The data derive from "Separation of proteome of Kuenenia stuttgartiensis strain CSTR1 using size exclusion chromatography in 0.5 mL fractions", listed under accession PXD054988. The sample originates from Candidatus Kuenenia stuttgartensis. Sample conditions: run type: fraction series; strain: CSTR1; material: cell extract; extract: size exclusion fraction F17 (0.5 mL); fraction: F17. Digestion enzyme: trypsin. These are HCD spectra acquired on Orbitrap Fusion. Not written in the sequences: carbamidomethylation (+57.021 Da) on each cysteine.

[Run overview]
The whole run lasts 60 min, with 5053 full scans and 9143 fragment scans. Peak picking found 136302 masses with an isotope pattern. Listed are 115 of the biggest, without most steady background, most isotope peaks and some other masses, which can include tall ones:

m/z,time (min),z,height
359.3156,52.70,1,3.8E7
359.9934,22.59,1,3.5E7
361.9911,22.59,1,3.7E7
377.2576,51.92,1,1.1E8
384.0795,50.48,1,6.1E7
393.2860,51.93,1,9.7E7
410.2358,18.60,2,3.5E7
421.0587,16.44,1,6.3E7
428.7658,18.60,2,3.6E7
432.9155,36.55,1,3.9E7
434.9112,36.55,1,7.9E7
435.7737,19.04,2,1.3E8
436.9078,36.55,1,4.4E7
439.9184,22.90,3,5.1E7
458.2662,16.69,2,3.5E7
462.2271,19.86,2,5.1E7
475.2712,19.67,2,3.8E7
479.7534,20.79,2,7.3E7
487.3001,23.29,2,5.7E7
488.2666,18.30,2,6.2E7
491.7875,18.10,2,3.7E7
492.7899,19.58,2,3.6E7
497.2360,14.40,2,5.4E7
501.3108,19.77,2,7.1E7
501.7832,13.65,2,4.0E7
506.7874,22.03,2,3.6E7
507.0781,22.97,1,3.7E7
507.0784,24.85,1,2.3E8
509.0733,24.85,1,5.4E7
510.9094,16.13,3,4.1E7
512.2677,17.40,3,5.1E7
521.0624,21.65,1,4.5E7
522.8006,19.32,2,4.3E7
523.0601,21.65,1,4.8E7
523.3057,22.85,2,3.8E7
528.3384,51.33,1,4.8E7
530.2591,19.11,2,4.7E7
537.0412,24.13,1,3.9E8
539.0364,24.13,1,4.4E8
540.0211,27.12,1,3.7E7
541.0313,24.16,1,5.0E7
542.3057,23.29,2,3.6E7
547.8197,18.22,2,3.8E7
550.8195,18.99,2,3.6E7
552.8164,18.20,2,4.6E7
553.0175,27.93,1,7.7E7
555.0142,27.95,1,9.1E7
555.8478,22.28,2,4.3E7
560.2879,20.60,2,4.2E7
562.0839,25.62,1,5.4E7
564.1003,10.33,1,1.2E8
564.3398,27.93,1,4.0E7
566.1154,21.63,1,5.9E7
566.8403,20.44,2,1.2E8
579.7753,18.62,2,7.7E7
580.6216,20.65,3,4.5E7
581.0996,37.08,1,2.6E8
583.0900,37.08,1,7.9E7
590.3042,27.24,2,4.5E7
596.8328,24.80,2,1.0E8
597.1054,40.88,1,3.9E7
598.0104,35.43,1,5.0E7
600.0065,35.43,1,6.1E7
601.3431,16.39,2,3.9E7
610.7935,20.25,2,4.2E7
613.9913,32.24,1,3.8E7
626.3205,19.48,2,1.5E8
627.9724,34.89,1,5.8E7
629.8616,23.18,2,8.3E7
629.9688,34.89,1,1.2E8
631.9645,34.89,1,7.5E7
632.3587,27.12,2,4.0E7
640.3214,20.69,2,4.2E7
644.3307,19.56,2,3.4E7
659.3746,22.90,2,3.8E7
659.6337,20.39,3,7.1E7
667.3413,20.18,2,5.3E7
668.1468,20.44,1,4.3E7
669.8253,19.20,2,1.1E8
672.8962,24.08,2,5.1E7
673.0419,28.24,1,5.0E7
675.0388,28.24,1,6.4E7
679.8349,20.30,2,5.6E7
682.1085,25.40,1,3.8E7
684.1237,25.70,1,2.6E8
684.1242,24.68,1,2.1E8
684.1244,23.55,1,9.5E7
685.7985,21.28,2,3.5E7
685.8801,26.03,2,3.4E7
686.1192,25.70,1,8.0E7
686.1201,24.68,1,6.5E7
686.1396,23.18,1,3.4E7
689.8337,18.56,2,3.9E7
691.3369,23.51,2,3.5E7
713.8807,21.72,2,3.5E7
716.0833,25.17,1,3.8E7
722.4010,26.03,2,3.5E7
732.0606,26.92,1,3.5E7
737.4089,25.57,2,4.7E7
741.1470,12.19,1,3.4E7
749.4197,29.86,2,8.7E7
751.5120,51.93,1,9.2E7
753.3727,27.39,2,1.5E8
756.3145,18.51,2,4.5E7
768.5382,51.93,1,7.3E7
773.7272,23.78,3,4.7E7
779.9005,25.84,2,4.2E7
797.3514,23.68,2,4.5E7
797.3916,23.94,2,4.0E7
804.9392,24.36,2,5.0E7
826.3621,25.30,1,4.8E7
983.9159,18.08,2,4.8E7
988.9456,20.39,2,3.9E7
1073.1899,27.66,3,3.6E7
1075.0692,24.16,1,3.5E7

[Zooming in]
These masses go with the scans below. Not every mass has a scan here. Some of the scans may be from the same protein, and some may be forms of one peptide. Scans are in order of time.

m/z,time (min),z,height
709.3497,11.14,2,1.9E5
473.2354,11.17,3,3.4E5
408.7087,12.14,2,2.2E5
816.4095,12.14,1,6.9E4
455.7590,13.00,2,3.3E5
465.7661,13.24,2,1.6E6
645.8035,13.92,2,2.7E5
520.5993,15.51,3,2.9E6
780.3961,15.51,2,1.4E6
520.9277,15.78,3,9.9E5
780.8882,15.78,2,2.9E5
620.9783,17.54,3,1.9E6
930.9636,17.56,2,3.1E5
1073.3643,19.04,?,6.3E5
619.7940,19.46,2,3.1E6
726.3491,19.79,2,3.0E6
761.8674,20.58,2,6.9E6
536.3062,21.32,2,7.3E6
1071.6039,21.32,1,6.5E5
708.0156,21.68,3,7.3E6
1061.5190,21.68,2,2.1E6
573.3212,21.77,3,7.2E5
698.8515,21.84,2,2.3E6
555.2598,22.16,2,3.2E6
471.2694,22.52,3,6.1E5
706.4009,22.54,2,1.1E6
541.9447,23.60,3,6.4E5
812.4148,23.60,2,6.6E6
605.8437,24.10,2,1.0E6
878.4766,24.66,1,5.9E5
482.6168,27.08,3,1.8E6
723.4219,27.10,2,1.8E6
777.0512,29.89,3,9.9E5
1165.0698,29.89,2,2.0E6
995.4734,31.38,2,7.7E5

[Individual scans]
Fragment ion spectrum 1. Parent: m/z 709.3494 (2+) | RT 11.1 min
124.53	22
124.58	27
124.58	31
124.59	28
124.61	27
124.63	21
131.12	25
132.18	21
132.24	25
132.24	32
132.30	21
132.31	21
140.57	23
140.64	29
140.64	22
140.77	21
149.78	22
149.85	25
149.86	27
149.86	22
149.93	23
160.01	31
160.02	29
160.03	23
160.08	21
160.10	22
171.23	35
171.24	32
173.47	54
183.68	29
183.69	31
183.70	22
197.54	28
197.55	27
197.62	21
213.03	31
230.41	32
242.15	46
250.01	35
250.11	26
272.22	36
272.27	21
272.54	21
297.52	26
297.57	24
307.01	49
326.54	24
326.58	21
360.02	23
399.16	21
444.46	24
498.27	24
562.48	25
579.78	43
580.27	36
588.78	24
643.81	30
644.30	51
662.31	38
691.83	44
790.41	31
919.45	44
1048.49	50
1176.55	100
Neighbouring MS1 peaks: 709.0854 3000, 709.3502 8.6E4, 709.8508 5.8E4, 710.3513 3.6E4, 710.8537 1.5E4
Best candidate: LQQEEKQETER (confidence 99%)
Source protein: Energy-dependent translational throttle protein EttA (oleB, Q1Q5R4, Kuenenia stuttgartiensis)
Ions assigned:
662.31: y5
790.41: y6
919.45: y7
1048.49: y8
1176.55: y9
588.78: y9^2
242.15: b2
644.30: y5-H2O
579.78: y9-H2O^2
580.27: y9-NH3^2
643.81: y10-H2O^2

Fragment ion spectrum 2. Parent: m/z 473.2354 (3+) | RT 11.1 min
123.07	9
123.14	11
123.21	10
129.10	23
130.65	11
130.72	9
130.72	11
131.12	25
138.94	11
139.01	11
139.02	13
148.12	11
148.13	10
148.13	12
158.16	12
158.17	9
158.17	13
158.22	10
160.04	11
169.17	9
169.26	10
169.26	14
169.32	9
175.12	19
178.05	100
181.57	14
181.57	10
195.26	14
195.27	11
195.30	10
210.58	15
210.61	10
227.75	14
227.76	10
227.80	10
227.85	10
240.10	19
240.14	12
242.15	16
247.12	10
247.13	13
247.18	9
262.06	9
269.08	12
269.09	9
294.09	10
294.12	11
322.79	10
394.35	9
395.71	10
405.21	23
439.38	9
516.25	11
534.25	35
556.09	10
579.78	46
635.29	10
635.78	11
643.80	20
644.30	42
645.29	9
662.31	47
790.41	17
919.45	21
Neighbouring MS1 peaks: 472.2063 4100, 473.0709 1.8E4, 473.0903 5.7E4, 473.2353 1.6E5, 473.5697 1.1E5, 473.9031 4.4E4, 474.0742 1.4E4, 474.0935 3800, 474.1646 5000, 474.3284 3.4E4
Same neutral mass as scan 1, at another charge and at about the same time. Shared peaks include that scan's b2, y5, y6 and y7.
Best candidate: LQQEEKQETER (confidence 99%)
Source protein: Energy-dependent translational throttle protein EttA (oleB, Q1Q5R4, Kuenenia stuttgartiensis)
Ions assigned:
175.12: y1
405.21: y3
534.25: y4
662.31: y5
790.41: y6
395.71: y6^2
919.45: y7
242.15: b2
516.25: y4-H2O
644.30: y5-H2O
645.29: y5-NH3
579.78: y9-H2O^2
643.80: y10-H2O^2

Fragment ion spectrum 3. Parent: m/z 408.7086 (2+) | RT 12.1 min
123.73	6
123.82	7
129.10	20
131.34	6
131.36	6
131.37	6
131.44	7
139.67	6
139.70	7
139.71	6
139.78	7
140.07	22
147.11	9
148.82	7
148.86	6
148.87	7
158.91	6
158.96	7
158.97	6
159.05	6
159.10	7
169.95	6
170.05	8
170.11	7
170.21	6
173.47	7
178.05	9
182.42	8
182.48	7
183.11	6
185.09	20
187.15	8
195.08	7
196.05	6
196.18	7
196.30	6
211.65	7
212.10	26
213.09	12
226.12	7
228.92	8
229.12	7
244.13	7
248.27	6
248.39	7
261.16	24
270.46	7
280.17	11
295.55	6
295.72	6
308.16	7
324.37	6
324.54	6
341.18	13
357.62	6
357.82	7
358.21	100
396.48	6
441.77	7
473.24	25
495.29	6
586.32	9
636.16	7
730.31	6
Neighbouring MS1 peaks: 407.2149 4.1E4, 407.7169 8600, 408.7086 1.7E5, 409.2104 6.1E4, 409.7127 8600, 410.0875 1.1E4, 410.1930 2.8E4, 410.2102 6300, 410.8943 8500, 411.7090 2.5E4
Best candidate: ETLDPNK (confidence 98%)
Source protein: Energy-dependent translational throttle protein EttA (oleB, Q1Q5R4, Kuenenia stuttgartiensis)
Ions assigned:
147.11: y1
261.16: y2
358.21: y3
473.24: y4
586.32: y5
129.10: y1-H2O
244.13: y2-NH3
341.18: y3-NH3
213.09: b2-H2O

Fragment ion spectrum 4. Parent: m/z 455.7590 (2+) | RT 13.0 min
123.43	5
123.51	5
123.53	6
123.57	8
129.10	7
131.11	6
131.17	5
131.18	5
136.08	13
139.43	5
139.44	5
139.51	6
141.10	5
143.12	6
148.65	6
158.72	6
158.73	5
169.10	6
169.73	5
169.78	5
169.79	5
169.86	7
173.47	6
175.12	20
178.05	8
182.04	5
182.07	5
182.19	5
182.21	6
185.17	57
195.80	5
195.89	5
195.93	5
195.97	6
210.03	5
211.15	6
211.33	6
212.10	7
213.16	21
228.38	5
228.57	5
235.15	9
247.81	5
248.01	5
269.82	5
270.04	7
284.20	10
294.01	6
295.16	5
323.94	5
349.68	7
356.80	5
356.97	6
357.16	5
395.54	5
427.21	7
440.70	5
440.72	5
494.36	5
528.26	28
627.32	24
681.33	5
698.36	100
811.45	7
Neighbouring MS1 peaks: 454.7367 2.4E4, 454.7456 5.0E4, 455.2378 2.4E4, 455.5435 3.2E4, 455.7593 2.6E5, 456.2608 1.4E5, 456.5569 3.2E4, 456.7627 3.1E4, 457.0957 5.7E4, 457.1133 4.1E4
Best candidate: VIAVTHDR (confidence 99%)
Source protein: Energy-dependent translational throttle protein EttA (oleB, Q1Q5R4, Kuenenia stuttgartiensis)
Ions assigned:
175.12: y1
427.21: y3
528.26: y4
627.32: y5
698.36: y6
349.68: y6^2
811.45: y7
213.16: b2
284.20: b3
681.33: y6-NH3
185.17: a2

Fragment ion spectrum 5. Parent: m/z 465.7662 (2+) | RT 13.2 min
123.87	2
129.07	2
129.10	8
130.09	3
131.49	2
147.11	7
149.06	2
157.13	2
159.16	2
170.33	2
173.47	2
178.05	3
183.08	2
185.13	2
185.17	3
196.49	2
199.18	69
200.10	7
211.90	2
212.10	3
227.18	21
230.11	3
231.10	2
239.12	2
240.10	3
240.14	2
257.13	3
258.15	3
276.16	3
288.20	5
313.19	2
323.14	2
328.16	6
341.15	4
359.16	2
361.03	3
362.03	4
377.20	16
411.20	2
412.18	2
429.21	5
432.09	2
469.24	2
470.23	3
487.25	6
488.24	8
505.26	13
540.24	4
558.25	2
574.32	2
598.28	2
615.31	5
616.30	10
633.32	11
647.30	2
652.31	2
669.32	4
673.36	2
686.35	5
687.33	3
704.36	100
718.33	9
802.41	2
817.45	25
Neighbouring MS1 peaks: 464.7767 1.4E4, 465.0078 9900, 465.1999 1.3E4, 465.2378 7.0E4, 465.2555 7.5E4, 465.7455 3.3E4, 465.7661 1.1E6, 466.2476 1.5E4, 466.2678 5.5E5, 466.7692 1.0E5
Best candidate: LLAQQTEK (confidence 99%)
Source protein: Energy-dependent translational throttle protein EttA (oleB, Q1Q5R4, Kuenenia stuttgartiensis)
Ions assigned:
147.11: y1
276.16: y2
377.20: y3
505.26: y4
633.32: y5
704.36: y6
817.45: y7
227.18: b2
129.10: y1-H2O
130.09: y1-NH3
258.15: y2-H2O
487.25: y4-H2O
488.24: y4-NH3
615.31: y5-H2O
616.30: y5-NH3
686.35: y6-H2O
687.33: y6-NH3
199.18: a2
157.13: int. LA-CO
185.13: int. LA
200.10: int. AQ
212.10: int. QT-H2O
230.11: int. QT
231.10: int. TE
257.13: int. QQ
313.19: int. LAQ
328.16: int. AQQ
341.15: int. QTE-H2O
359.16: int. QTE
429.21: int. AQQT

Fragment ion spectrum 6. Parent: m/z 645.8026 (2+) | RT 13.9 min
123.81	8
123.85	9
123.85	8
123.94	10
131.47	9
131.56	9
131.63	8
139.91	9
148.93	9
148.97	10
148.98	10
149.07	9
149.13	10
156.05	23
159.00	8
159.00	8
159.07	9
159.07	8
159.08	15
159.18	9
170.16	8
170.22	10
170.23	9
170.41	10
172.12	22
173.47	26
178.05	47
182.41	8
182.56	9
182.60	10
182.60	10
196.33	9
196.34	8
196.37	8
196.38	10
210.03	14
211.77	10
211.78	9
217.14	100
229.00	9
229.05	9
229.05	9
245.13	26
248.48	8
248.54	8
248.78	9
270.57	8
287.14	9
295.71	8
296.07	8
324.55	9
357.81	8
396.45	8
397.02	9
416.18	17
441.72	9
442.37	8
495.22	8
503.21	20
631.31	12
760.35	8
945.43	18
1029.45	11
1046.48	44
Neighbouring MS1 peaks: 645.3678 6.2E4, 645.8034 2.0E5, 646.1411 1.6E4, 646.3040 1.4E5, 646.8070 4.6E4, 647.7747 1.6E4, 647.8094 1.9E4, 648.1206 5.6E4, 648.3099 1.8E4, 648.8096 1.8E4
Best candidate: MITGQEKPDNGT (confidence 85%)
Source protein: Energy-dependent translational throttle protein EttA (oleB, Q1Q5R4, Kuenenia stuttgartiensis)
Ions assigned:
503.21: y5
631.31: y6
760.35: y7
945.43: y9
1046.48: y10
245.13: b2
159.08: y2-H2O
1029.45: y10-NH3
217.14: a2
287.14: int. TGQ
416.18: int. TGQE

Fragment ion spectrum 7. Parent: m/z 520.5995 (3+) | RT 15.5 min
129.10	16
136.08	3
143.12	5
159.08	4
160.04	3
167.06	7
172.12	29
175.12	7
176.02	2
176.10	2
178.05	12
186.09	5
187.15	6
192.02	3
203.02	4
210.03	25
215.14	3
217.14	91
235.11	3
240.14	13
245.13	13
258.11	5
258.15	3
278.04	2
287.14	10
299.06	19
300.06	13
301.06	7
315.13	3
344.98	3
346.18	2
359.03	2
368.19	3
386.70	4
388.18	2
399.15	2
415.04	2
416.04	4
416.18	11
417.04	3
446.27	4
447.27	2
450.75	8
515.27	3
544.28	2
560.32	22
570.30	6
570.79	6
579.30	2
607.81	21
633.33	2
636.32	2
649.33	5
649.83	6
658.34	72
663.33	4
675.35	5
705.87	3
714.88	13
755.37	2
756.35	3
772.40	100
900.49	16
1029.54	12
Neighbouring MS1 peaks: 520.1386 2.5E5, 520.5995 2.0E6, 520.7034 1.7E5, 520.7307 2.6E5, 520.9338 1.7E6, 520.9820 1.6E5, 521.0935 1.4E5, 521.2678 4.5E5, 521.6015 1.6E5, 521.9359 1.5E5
Compared with scan 6, the neutral mass is about 269.19 Da heavier. Shared peaks include scan 6's b2. Shifted by that mass: scan 6's y5 to 772.40 (y7 here), y6 to 900.49 (y8 here), y7 to 1029.54 (y9 here).
Best candidate: MITGQEKPDNGTIR (confidence 99%)
Source protein: Energy-dependent translational throttle protein EttA (oleB, Q1Q5R4, Kuenenia stuttgartiensis)
Ions assigned:
175.12: y1
446.27: y4
560.32: y5
675.35: y6
772.40: y7
386.70: y7^2
900.49: y8
450.75: y8^2
1029.54: y9
515.27: y9^2
579.30: y10^2
607.81: y11^2
658.34: y12^2
714.88: y13^2
245.13: b2
346.18: b3
755.37: y7-NH3
570.30: y10-H2O^2
570.79: y10-NH3^2
649.33: y12-H2O^2
649.83: y12-NH3^2
705.87: y13-H2O^2
217.14: a2
159.08: int. TG
186.09: int. GQ
187.15: int. IT-CO
215.14: int. IT
240.14: int. EK-H2O
258.11: int. QE
258.15: int. EK
287.14: int. TGQ
315.13: int. GQE
416.18: int. TGQE

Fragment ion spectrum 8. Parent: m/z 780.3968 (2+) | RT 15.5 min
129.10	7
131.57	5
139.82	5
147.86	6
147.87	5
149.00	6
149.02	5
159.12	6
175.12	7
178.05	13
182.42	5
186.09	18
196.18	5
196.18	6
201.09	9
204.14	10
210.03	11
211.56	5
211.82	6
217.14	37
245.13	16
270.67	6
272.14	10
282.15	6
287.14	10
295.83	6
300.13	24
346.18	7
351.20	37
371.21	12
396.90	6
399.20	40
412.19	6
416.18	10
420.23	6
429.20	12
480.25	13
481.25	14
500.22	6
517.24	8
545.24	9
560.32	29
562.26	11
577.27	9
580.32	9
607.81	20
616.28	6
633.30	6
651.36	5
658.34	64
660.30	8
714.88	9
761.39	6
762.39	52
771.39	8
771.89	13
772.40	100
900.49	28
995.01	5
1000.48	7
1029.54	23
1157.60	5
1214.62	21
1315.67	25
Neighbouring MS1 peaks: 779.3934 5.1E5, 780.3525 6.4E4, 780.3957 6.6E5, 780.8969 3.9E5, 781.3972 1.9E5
Same neutral mass as scan 7, in a different charge state and at about the same time. Recurring here: scan 7's y1, y5, y7, y8, y9, y11^2, y12^2 and y13^2.
Best candidate: MITGQEKPDNGTIR (confidence 99%)
Source protein: Energy-dependent translational throttle protein EttA (oleB, Q1Q5R4, Kuenenia stuttgartiensis)
Ions assigned:
175.12: y1
560.32: y5
772.40: y7
900.49: y8
1029.54: y9
1157.60: y10
1214.62: y11
607.81: y11^2
1315.67: y12
658.34: y12^2
714.88: y13^2
245.13: b2
346.18: b3
660.30: b6
1000.48: b9
577.27: b11-H2O^2
217.14: a2
771.39: parent-H2O^2
771.89: parent-NH3^2
186.09: int. GQ
287.14: int. TGQ
416.18: int. TGQE

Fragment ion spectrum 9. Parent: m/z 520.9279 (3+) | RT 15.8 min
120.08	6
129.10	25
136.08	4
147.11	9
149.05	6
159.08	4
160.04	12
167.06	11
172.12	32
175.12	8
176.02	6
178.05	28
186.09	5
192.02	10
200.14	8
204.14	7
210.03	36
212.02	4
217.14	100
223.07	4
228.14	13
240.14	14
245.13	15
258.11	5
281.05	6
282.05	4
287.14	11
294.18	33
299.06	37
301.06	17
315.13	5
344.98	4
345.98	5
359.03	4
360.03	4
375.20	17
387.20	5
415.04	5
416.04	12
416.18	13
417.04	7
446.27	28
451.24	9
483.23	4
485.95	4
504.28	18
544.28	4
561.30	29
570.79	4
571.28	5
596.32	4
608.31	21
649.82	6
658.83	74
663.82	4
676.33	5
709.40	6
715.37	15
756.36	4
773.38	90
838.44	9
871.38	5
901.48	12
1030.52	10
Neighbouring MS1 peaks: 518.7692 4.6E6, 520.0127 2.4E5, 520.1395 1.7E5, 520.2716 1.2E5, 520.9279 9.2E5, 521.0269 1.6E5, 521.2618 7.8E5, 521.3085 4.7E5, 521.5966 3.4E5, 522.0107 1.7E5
Relative to scan 8, the neutral mass is about 0.98 Da heavier. The peaks in common include scan 8's b2 and y1. Moved by the same mass, divided by the ion's charge: that scan's y5 to 561.30, y7 to 773.38, y8 to 901.48, y9 to 1030.52, y11^2 to 608.31.
Best candidate: MITGQEKPDN(deam)GTIR (confidence 99%)
Source protein: Energy-dependent translational throttle protein EttA (oleB, Q1Q5R4, Kuenenia stuttgartiensis)
Ions assigned:
175.12: y1
446.27: y4
561.30: y5
676.33: y6
773.38: y7
387.20: y7^2
901.48: y8
451.24: y8^2
1030.52: y9
608.31: y11^2
658.83: y12^2
715.37: y13^2
245.13: b2
544.28: y5-NH3
756.36: y7-NH3
570.79: y10-H2O^2
571.28: y10-NH3^2
649.82: y12-H2O^2
217.14: a2
159.08: int. TG
186.09: int. GQ
258.11: int. QE
287.14: int. TGQ
315.13: int. GQE
416.18: int. TGQE

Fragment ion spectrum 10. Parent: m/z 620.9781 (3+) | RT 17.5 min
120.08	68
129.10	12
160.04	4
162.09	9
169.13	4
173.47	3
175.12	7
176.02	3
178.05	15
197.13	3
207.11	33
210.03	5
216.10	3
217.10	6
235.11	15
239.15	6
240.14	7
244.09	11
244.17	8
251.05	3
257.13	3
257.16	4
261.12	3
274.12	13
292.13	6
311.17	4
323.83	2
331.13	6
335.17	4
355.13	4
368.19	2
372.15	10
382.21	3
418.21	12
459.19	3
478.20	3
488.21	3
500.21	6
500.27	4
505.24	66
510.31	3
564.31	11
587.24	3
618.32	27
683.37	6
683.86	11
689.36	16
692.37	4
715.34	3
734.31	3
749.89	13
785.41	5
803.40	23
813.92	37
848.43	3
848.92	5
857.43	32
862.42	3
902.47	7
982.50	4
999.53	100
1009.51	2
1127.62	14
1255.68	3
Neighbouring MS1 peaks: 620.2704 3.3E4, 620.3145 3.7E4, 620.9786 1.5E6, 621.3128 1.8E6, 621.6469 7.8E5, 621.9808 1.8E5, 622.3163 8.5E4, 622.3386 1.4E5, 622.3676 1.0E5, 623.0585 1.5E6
Best candidate: FSGADQQKPVNAISGGER (confidence 99%)
Source protein: Energy-dependent translational throttle protein EttA (oleB, Q1Q5R4, Kuenenia stuttgartiensis)
Ions assigned:
175.12: y1
418.21: y4
505.24: y5
618.32: y6
689.36: y7
803.40: y8
902.47: y9
999.53: y10
500.27: y10^2
1127.62: y11
564.31: y11^2
1255.68: y12
692.37: y13^2
749.89: y14^2
785.41: y15^2
813.92: y16^2
857.43: y17^2
235.11: b2
292.13: b3
478.20: b5
734.31: b7
862.42: b8
488.21: y5-NH3
982.50: y10-NH3
683.37: y13-H2O^2
683.86: y13-NH3^2
848.43: y17-H2O^2
848.92: y17-NH3^2
217.10: b2-H2O
274.12: b3-H2O
207.11: a2
169.13: int. PV-CO
197.13: int. PV
216.10: int. SGA
244.09: int. DQ
257.13: int. QQ
257.16: int. QK
311.17: int. PVN
331.13: int. SGAD
372.15: int. DQQ
382.21: int. PVNA
120.08: F immonium

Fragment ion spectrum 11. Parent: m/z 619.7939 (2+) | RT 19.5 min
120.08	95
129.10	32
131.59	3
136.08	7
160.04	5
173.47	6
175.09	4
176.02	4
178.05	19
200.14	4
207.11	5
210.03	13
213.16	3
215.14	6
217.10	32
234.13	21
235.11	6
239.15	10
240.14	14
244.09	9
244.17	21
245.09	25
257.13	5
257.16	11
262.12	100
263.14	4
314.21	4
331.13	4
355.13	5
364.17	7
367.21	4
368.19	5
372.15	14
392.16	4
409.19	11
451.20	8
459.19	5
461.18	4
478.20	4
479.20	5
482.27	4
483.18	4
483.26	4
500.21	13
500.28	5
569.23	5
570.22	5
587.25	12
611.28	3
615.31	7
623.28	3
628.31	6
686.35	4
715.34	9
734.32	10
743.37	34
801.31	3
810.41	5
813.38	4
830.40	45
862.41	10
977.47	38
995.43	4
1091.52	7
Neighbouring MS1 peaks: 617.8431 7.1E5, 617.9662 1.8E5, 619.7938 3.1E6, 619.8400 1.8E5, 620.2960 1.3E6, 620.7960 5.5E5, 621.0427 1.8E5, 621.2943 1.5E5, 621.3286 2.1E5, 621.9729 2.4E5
Best candidate: FNFSGADQQKP (confidence 99%)
Source protein: Energy-dependent translational throttle protein EttA (oleB, Q1Q5R4, Kuenenia stuttgartiensis)
Ions assigned:
244.17: y2
500.28: y4
615.31: y5
686.35: y6
743.37: y7
830.40: y8
977.47: y9
1091.52: y10
262.12: b2
409.19: b3
995.43: b9
482.27: y4-H2O
483.26: y4-NH3
813.38: y8-NH3
245.09: b2-NH3
392.16: b3-NH3
479.20: b4-NH3
234.13: a2
611.28: parent-NH3^2
207.11: int. FS-CO
217.10: int. FS-H2O
235.11: int. FS
244.09: int. DQ
257.13: int. QQ
257.16: int. QK
331.13: int. SGAD
372.15: int. DQQ
120.08: F immonium

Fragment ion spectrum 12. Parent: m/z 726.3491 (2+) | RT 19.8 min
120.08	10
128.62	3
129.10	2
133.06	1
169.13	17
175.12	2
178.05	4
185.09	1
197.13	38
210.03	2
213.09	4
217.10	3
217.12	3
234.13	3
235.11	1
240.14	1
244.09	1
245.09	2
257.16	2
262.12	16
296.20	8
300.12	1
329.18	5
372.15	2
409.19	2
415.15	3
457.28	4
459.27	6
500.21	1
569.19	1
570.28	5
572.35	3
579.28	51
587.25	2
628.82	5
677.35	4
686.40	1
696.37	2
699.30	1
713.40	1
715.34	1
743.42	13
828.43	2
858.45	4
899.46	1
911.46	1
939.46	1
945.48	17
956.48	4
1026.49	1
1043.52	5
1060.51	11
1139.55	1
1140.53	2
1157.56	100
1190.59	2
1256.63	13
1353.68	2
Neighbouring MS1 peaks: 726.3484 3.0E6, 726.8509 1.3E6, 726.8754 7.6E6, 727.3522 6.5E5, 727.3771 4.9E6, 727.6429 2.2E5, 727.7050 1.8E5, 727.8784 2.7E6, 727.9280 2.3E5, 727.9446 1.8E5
Relative to scan 11, the neutral mass is about 213.11 Da heavier. Recurring here: scan 11's b2 and b3. Moved by the same mass: that scan's y2 to 457.28 (y4 here), y4 to 713.40 (y6 here), y5 to 828.43 (y7 here), y6 to 899.46 (y8 here), y7 to 956.48 (y9 here).
Best candidate: FNFSGADQQKPVN (confidence 99%)
Source protein: Energy-dependent translational throttle protein EttA (oleB, Q1Q5R4, Kuenenia stuttgartiensis)
Ions assigned:
133.06: y1
329.18: y3
457.28: y4
713.40: y6
828.43: y7
899.46: y8
956.48: y9
1043.52: y10
1190.59: y11
262.12: b2
409.19: b3
696.37: y6-NH3
939.46: y9-NH3
1026.49: y10-NH3
245.09: b2-NH3
234.13: a2
120.08: F immonium

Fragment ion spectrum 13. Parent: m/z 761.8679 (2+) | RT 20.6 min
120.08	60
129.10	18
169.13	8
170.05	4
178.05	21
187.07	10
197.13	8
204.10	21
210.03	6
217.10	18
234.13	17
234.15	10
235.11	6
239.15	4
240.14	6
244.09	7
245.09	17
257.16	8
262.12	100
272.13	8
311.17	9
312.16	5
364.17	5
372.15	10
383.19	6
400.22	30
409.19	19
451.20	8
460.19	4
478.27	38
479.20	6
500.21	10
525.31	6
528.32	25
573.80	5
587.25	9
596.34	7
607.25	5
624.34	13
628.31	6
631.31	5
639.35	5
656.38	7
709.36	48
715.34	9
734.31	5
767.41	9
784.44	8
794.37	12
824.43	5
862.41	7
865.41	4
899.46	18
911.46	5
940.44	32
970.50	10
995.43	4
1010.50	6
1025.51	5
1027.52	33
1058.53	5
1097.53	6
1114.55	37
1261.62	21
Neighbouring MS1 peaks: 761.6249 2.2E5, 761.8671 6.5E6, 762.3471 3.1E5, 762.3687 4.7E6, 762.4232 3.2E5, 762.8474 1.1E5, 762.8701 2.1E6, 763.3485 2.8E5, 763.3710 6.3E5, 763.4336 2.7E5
Against scan 12, the neutral mass is about 71.04 Da heavier. The peaks in common include that scan's b2 and b3. Moved by the same mass: scan 12's y1 to 204.10 (y2 here), y3 to 400.22 (y4 here), y4 to 528.32 (y5 here), y6 to 784.44 (y7 here), y7 to 899.46 (y8 here).
Best candidate: FNFSGADQQKPVNA (confidence 99%)
Source protein: Energy-dependent translational throttle protein EttA (oleB, Q1Q5R4, Kuenenia stuttgartiensis)
Ions assigned:
204.10: y2
400.22: y4
528.32: y5
656.38: y6
784.44: y7
899.46: y8
970.50: y9
1027.52: y10
1114.55: y11
1261.62: y12
631.31: y12^2
262.12: b2
409.19: b3
995.43: b9
187.07: y2-NH3
383.19: y4-NH3
639.35: y6-NH3
767.41: y7-NH3
1010.50: y10-NH3
1097.53: y11-NH3
245.09: b2-NH3
479.20: b4-NH3
607.25: b6-NH3
234.13: a2
169.13: int. PV-CO
197.13: int. PV
217.10: int. FS-H2O
235.11: int. FS
244.09: int. DQ
257.16: int. QK
311.17: int. PVN
372.15: int. DQQ
120.08: F immonium

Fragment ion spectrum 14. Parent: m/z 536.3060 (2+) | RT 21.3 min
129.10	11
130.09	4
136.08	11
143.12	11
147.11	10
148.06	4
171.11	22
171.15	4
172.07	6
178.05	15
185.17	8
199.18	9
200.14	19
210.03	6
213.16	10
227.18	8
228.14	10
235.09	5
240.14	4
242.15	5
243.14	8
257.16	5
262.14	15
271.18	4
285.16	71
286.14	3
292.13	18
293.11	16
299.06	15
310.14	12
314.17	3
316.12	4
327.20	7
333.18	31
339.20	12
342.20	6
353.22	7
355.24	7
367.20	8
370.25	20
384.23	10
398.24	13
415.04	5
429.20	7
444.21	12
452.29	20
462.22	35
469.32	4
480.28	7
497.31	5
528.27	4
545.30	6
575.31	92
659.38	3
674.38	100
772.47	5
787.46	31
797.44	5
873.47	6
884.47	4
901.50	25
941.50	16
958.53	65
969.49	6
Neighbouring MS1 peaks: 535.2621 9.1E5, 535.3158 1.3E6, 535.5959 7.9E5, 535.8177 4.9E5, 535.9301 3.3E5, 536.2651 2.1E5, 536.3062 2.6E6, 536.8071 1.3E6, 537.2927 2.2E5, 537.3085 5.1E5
Best candidate: LGNLVIEADK (confidence 99%)
Source protein: Energy-dependent translational throttle protein EttA (oleB, Q1Q5R4, Kuenenia stuttgartiensis)
Ions assigned:
147.11: y1
262.14: y2
333.18: y3
462.22: y4
575.31: y5
674.38: y6
787.46: y7
901.50: y8
958.53: y9
171.11: b2
285.16: b3
398.24: b4
497.31: b5
129.10: y1-H2O
130.09: y1-NH3
444.21: y4-H2O
884.47: y8-NH3
941.50: y9-NH3
480.28: b5-NH3
143.12: a2
257.16: a3
370.25: a4
469.32: a5
172.07: int. GN
185.17: int. LV-CO
200.14: int. NL-CO
213.16: int. LV
228.14: int. NL
243.14: int. IE
314.17: int. IEA
316.12: int. EAD
327.20: int. NLV
342.20: int. VIE
384.23: int. GNLV
429.20: int. IEAD

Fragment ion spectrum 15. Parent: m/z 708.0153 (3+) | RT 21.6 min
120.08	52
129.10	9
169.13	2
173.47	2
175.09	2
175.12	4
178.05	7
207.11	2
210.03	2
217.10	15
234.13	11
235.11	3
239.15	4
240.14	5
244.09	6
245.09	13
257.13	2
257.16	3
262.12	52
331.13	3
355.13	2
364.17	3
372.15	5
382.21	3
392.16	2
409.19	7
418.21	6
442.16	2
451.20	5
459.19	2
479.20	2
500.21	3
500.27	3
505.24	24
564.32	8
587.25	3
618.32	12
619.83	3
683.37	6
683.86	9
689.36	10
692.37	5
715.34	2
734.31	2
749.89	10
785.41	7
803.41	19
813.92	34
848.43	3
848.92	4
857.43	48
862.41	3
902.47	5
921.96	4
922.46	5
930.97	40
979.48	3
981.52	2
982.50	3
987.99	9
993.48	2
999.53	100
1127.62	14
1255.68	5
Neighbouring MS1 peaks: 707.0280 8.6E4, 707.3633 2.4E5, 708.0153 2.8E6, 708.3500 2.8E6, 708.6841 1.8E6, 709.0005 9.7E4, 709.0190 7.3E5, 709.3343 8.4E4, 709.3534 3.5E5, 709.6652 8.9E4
Relative to scan 10, this peptide measures about 261.11 Da heavier. The peaks in common include that scan's y11, y11^2, y12, y13^2, y14^2, y15^2, y16^2 and y17^2.
Best candidate: FNFSGADQQKPVNAISGGER (confidence 99%)
Source protein: Energy-dependent translational throttle protein EttA (oleB, Q1Q5R4, Kuenenia stuttgartiensis)
Ions assigned:
175.12: y1
418.21: y4
505.24: y5
618.32: y6
689.36: y7
803.41: y8
902.47: y9
999.53: y10
500.27: y10^2
1127.62: y11
564.32: y11^2
1255.68: y12
692.37: y13^2
749.89: y14^2
785.41: y15^2
813.92: y16^2
857.43: y17^2
930.97: y18^2
987.99: y19^2
262.12: b2
409.19: b3
981.52: y10-H2O
982.50: y10-NH3
619.83: y12-NH3^2
683.37: y13-H2O^2
683.86: y13-NH3^2
848.43: y17-H2O^2
848.92: y17-NH3^2
921.96: y18-H2O^2
922.46: y18-NH3^2
979.48: y19-NH3^2
245.09: b2-NH3
392.16: b3-NH3
479.20: b4-NH3
234.13: a2
207.11: int. FS-CO
217.10: int. FS-H2O
235.11: int. FS
244.09: int. DQ
257.13: int. QQ
257.16: int. QK
331.13: int. SGAD
372.15: int. DQQ
382.21: int. PVNA
120.08: F immonium

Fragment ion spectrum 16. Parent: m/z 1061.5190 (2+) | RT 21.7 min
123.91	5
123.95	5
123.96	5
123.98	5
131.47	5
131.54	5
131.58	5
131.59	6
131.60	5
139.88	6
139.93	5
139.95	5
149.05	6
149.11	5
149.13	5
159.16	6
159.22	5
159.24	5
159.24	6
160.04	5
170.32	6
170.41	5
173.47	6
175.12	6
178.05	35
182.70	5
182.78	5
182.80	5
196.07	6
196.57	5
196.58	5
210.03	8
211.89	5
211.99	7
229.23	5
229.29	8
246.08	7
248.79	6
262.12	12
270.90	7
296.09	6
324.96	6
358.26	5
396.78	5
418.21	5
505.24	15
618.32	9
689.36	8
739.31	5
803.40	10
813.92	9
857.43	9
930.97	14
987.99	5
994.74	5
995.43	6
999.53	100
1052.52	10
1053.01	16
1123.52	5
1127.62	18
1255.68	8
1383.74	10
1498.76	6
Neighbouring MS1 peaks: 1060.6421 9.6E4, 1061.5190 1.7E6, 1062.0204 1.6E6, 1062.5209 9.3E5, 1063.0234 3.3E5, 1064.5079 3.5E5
Same neutral mass as scan 15, in a different charge state and at about the same time. Shared peaks include scan 15's y8, y10, y11, y12, y16^2, y17^2, y18^2 and y19^2.
Best candidate: FNFSGADQQKPVNAISGGER (confidence 99%)
Source protein: Energy-dependent translational throttle protein EttA (oleB, Q1Q5R4, Kuenenia stuttgartiensis)
Ions assigned:
175.12: y1
418.21: y4
505.24: y5
618.32: y6
689.36: y7
803.40: y8
999.53: y10
1127.62: y11
1255.68: y12
1383.74: y13
1498.76: y14
813.92: y16^2
857.43: y17^2
930.97: y18^2
987.99: y19^2
262.12: b2
739.31: b7
995.43: b9
1123.52: b10
1052.52: parent-H2O^2
1053.01: parent-NH3^2

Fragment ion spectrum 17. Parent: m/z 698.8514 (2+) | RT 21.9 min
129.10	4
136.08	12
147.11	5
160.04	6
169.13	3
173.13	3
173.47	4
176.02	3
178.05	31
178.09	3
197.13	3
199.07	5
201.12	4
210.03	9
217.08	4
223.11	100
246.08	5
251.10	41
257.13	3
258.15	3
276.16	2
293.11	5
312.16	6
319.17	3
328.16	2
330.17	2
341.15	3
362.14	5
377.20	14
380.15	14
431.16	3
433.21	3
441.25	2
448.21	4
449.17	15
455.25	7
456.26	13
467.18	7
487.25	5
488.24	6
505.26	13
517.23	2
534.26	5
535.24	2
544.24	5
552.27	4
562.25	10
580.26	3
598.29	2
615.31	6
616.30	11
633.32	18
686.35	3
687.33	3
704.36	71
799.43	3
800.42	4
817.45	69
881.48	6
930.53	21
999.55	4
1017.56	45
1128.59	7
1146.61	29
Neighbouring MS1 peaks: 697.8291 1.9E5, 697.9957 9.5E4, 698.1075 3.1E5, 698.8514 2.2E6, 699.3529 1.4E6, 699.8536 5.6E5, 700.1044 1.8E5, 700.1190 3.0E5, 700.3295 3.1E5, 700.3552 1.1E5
Relative to scan 5, this peptide measures about 466.17 Da heavier. The peaks in common include scan 5's y1, y2, y3, y4, y5, y6 and y7.
Best candidate: SYESLLAQQTEK (confidence 99%)
Source protein: Energy-dependent translational throttle protein EttA (oleB, Q1Q5R4, Kuenenia stuttgartiensis)
Ions assigned:
147.11: y1
276.16: y2
377.20: y3
505.26: y4
633.32: y5
704.36: y6
817.45: y7
930.53: y8
1017.56: y9
1146.61: y10
251.10: b2
380.15: b3
467.18: b4
580.26: b5
129.10: y1-H2O
258.15: y2-H2O
487.25: y4-H2O
488.24: y4-NH3
615.31: y5-H2O
616.30: y5-NH3
686.35: y6-H2O
687.33: y6-NH3
799.43: y7-H2O
800.42: y7-NH3
999.55: y9-H2O
1128.59: y10-H2O
362.14: b3-H2O
449.17: b4-H2O
562.25: b5-H2O
223.11: a2
552.27: a5
173.13: int. SL-CO
199.07: int. ES-H2O
201.12: int. SL
217.08: int. ES
257.13: int. QQ
293.11: int. YE
312.16: int. ESL-H2O
328.16: int. AQQ
330.17: int. ESL
441.25: int. LAQQ
136.08: Y immonium

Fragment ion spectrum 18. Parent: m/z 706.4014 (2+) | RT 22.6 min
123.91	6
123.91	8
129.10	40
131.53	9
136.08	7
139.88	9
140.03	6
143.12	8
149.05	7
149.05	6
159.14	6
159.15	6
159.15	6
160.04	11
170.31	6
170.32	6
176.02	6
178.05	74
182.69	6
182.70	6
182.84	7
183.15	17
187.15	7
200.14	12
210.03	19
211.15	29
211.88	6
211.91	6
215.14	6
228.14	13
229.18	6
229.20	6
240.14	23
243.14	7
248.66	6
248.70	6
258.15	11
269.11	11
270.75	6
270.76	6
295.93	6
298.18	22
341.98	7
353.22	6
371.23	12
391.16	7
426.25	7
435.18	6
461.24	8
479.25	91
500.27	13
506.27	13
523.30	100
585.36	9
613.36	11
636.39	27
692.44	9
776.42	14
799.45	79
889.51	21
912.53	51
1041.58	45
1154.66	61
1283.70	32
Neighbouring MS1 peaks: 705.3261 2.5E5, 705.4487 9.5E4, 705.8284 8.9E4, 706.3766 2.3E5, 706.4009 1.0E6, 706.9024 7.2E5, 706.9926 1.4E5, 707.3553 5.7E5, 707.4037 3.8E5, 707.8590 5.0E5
Best candidate: KELEIYIPPGPR (confidence 99%)
Source protein: Energy-dependent translational throttle protein EttA (oleB, Q1Q5R4, Kuenenia stuttgartiensis)
Ions assigned:
426.25: y4
523.30: y5
636.39: y6
799.45: y7
912.53: y8
1041.58: y9
1154.66: y10
1283.70: y11
258.15: b2
371.23: b3
500.27: b4
613.36: b5
776.42: b6
889.51: b7
506.27: y5-NH3
240.14: b2-H2O
353.22: b3-H2O
585.36: a5
183.15: int. IP-CO
211.15: int. IP
215.14: int. EL-CO
243.14: int. EL
136.08: Y immonium

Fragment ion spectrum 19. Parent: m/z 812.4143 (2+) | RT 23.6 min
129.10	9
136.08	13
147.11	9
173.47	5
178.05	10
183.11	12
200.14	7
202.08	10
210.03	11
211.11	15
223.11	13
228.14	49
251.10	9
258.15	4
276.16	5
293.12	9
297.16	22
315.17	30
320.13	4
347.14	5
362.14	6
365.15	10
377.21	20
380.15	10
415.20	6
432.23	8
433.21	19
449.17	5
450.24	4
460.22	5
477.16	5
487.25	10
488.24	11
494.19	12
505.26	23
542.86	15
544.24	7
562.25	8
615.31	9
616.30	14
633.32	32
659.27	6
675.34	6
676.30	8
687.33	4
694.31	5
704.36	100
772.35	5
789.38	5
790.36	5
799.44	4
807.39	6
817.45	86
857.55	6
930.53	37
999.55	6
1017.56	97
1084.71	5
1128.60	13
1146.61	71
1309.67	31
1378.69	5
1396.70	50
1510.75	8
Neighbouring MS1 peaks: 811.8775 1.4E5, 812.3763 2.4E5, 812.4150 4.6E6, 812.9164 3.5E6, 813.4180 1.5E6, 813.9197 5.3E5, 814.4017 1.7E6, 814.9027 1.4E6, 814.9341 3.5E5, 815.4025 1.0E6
Relative to scan 17, the neutral mass is about 227.13 Da heavier. The peaks in common include that scan's y3, y4, y5, y6, y7, y8, y9 and y10. Shifted by that mass: scan 17's b4 to 694.31 (b6 here), b5 to 807.39 (b7 here).
Best candidate: INSYESLLAQQTEK (confidence 99%)
Source protein: Energy-dependent translational throttle protein EttA (oleB, Q1Q5R4, Kuenenia stuttgartiensis)
Ions assigned:
147.11: y1
276.16: y2
377.21: y3
505.26: y4
633.32: y5
704.36: y6
817.45: y7
930.53: y8
1017.56: y9
1146.61: y10
1309.67: y11
1396.70: y12
1510.75: y13
228.14: b2
315.17: b3
694.31: b6
807.39: b7
129.10: y1-H2O
258.15: y2-H2O
487.25: y4-H2O
488.24: y4-NH3
615.31: y5-H2O
616.30: y5-NH3
687.33: y6-NH3
799.44: y7-H2O
999.55: y9-H2O
1128.60: y10-H2O
1378.69: y12-H2O
211.11: b2-NH3
297.16: b3-H2O
460.22: b4-H2O
676.30: b6-H2O
789.38: b7-H2O
790.36: b7-NH3
200.14: a2
202.08: int. NS
223.11: int. SY-CO
251.10: int. SY
293.12: int. YE
347.14: int. NSY-H2O
362.14: int. SYE-H2O
365.15: int. NSY
380.15: int. SYE
494.19: int. NSYE
136.08: Y immonium

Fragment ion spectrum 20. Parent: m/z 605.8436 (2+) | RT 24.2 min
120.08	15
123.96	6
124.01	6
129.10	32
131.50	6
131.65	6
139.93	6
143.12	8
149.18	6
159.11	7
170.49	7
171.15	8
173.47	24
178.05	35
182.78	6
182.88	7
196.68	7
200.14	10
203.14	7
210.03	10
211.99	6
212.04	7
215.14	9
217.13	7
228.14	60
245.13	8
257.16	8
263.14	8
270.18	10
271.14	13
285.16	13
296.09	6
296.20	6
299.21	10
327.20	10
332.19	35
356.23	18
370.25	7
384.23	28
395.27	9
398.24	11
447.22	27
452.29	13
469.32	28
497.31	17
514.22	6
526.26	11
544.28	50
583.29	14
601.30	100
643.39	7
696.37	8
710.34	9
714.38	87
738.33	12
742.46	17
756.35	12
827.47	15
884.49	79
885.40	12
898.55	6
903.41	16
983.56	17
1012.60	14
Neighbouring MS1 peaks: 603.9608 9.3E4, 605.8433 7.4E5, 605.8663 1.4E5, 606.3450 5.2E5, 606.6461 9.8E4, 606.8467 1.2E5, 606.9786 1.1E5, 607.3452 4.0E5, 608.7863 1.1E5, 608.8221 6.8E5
Best candidate: GGIVGIIGPN(deam)GAGK (confidence 99%)
Source protein: Energy-dependent translational throttle protein EttA (oleB, Q1Q5R4, Kuenenia stuttgartiensis)
Ions assigned:
332.19: y4
447.22: y5
544.28: y6
601.30: y7
714.38: y8
827.47: y9
884.49: y10
983.56: y11
228.14: b3
327.20: b4
384.23: b5
497.31: b6
129.10: y1-H2O
257.16: y3-H2O
200.14: a3
299.21: a4
356.23: a5
469.32: a6
270.18: int. GIV

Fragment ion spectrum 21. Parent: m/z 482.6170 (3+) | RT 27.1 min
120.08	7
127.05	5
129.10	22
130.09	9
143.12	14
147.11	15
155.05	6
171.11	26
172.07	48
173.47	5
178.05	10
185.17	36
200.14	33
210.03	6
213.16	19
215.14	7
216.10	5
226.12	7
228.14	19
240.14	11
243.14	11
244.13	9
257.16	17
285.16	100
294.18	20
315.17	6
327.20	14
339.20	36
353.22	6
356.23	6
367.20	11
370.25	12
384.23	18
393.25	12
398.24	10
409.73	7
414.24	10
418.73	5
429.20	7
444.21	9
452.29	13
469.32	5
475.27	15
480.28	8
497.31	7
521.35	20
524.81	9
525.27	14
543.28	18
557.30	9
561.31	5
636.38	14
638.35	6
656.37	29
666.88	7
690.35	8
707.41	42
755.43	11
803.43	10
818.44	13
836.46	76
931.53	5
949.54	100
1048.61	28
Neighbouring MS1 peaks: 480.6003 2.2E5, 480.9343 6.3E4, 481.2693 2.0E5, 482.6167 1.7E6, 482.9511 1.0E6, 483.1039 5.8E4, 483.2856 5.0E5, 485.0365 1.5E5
Relative to scan 14, the neutral mass is about 374.23 Da heavier. Recurring here: that scan's b2, b3, b4, b5 and y1. Moved by the same mass: that scan's y2 to 636.38 (y5 here), y3 to 707.41 (y6 here), y4 to 836.46 (y7 here), y5 to 949.54 (y8 here), y6 to 1048.61 (y9 here).
Best candidate: LGNLVIEADKVFK (confidence 99%)
Source protein: Energy-dependent translational throttle protein EttA (oleB, Q1Q5R4, Kuenenia stuttgartiensis)
Ions assigned:
147.11: y1
294.18: y2
393.25: y3
521.35: y4
636.38: y5
707.41: y6
836.46: y7
418.73: y7^2
949.54: y8
475.27: y8^2
1048.61: y9
524.81: y9^2
666.88: y12^2
171.11: b2
285.16: b3
398.24: b4
497.31: b5
129.10: y1-H2O
130.09: y1-NH3
818.44: y7-H2O
409.73: y7-H2O^2
931.53: y8-H2O
480.28: b5-NH3
143.12: a2
257.16: a3
370.25: a4
469.32: a5
172.07: int. GN
185.17: int. LV-CO
200.14: int. NL-CO
213.16: int. LV
215.14: int. IE-CO
228.14: int. NL
243.14: int. IE
244.13: int. DK
315.17: int. ADK
327.20: int. NLV
384.23: int. GNLV
414.24: int. ADKV
429.20: int. IEAD
444.21: int. EADK
120.08: F immonium

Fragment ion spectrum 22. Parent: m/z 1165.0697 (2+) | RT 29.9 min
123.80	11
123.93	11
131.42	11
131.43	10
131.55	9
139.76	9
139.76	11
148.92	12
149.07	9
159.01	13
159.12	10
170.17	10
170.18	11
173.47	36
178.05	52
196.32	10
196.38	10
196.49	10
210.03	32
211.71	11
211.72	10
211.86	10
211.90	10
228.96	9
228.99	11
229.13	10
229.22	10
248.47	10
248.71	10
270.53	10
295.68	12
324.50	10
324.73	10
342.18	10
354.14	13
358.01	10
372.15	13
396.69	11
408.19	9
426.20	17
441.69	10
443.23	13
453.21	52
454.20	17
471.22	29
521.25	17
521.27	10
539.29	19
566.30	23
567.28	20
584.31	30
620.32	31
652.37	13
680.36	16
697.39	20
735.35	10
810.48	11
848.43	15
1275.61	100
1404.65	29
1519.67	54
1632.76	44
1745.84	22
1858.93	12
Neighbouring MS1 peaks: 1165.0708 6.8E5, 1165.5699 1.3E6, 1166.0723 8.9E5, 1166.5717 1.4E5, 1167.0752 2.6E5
Best candidate: EGANVLLLDEPTNDLDVNTMR (confidence 99%)
Source protein: Energy-dependent translational throttle protein EttA (oleB, Q1Q5R4, Kuenenia stuttgartiensis)
Ions assigned:
521.25: y4
620.32: y5
735.35: y6
848.43: y7
1275.61: y11
1404.65: y12
1519.67: y13
1632.76: y14
1745.84: y15
1858.93: y16
372.15: b4
471.22: b5
584.31: b6
697.39: b7
810.48: b8
354.14: b4-H2O
453.21: b5-H2O
454.20: b5-NH3
566.30: b6-H2O
567.28: b6-NH3
680.36: b7-NH3
443.23: a5
342.18: int. GANV

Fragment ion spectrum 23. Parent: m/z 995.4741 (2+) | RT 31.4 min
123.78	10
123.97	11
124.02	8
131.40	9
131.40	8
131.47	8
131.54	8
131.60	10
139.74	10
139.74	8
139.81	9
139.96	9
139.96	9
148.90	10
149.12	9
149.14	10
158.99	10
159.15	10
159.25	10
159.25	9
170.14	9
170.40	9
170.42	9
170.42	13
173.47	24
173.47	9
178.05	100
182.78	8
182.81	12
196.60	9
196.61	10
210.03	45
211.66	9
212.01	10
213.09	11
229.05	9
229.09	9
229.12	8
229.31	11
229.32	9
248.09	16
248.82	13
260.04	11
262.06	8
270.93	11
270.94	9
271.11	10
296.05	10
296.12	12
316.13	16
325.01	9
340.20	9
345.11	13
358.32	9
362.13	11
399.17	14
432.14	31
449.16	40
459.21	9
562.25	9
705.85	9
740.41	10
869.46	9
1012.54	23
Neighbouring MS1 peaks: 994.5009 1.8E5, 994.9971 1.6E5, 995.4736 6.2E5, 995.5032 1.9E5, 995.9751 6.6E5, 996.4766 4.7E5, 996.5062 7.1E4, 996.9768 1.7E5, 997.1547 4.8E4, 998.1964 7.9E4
Best candidate: ETLDPNKTIWETISGGND (confidence 90%)
Source protein: Energy-dependent translational throttle protein EttA (oleB, Q1Q5R4, Kuenenia stuttgartiensis)
Ions assigned:
248.09: y2
362.13: y4
449.16: y5
562.25: y6
459.21: b4
1012.54: b9
345.11: y4-NH3
432.14: y5-NH3
213.09: b2-H2O
705.85: b12-H2O^2
229.09: int. GGN
316.13: int. SGGN
340.20: int. PNK
740.41: int. PNKTIW

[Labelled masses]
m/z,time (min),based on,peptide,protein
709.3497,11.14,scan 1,LQQEEKQETER,oleB
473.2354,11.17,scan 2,LQQEEKQETER,oleB
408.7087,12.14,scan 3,ETLDPNK,oleB
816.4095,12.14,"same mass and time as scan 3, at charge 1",ETLDPNK,oleB
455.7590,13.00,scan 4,VIAVTHDR,oleB
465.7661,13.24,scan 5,LLAQQTEK,oleB
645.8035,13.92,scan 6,MITGQEKPDNGT,oleB
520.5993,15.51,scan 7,MITGQEKPDNGTIR,oleB
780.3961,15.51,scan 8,MITGQEKPDNGTIR,oleB
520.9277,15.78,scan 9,MITGQEKPDN(deam)GTIR,oleB
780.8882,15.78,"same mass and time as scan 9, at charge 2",MITGQEKPDN(deam)GTIR,oleB
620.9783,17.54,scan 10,FSGADQQKPVNAISGGER,oleB
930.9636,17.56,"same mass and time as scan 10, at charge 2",FSGADQQKPVNAISGGER,oleB
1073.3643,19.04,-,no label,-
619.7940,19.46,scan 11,FNFSGADQQKP,oleB
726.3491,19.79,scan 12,FNFSGADQQKPVN,oleB
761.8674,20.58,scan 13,FNFSGADQQKPVNA,oleB
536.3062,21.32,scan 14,LGNLVIEADK,oleB
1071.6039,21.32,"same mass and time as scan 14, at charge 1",LGNLVIEADK,oleB
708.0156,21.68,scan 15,FNFSGADQQKPVNAISGGER,oleB
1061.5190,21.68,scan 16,FNFSGADQQKPVNAISGGER,oleB
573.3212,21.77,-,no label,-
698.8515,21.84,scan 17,SYESLLAQQTEK,oleB
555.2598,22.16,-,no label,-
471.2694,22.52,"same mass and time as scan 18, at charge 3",KELEIYIPPGPR,oleB
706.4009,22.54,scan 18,KELEIYIPPGPR,oleB
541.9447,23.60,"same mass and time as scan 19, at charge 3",INSYESLLAQQTEK,oleB
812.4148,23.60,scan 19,INSYESLLAQQTEK,oleB
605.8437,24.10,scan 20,GGIVGIIGPN(deam)GAGK,oleB
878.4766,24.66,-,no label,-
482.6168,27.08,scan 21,LGNLVIEADKVFK,oleB
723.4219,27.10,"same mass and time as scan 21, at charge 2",LGNLVIEADKVFK,oleB
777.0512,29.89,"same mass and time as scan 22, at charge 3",EGANVLLLDEPTNDLDVNTMR,oleB
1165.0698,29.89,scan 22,EGANVLLLDEPTNDLDVNTMR,oleB
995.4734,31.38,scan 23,ETLDPNKTIWETISGGND,oleB

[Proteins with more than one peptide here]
- Scans 1, 2, 3, 4, 5, 6, 7, 8, 9, 10, 11, 12, 13, 14, 15, 16, 17, 18, 19, 20, 21, 22 and 23: 19 peptides of Energy-dependent translational throttle protein EttA (oleB, Q1Q5R4, Kuenenia stuttgartiensis). These scans cover residues 217-224, 260-270, 296-309, 312-336, 354-367, 373-386, 401-418, 436-455 and 466-486 of its 561 residues.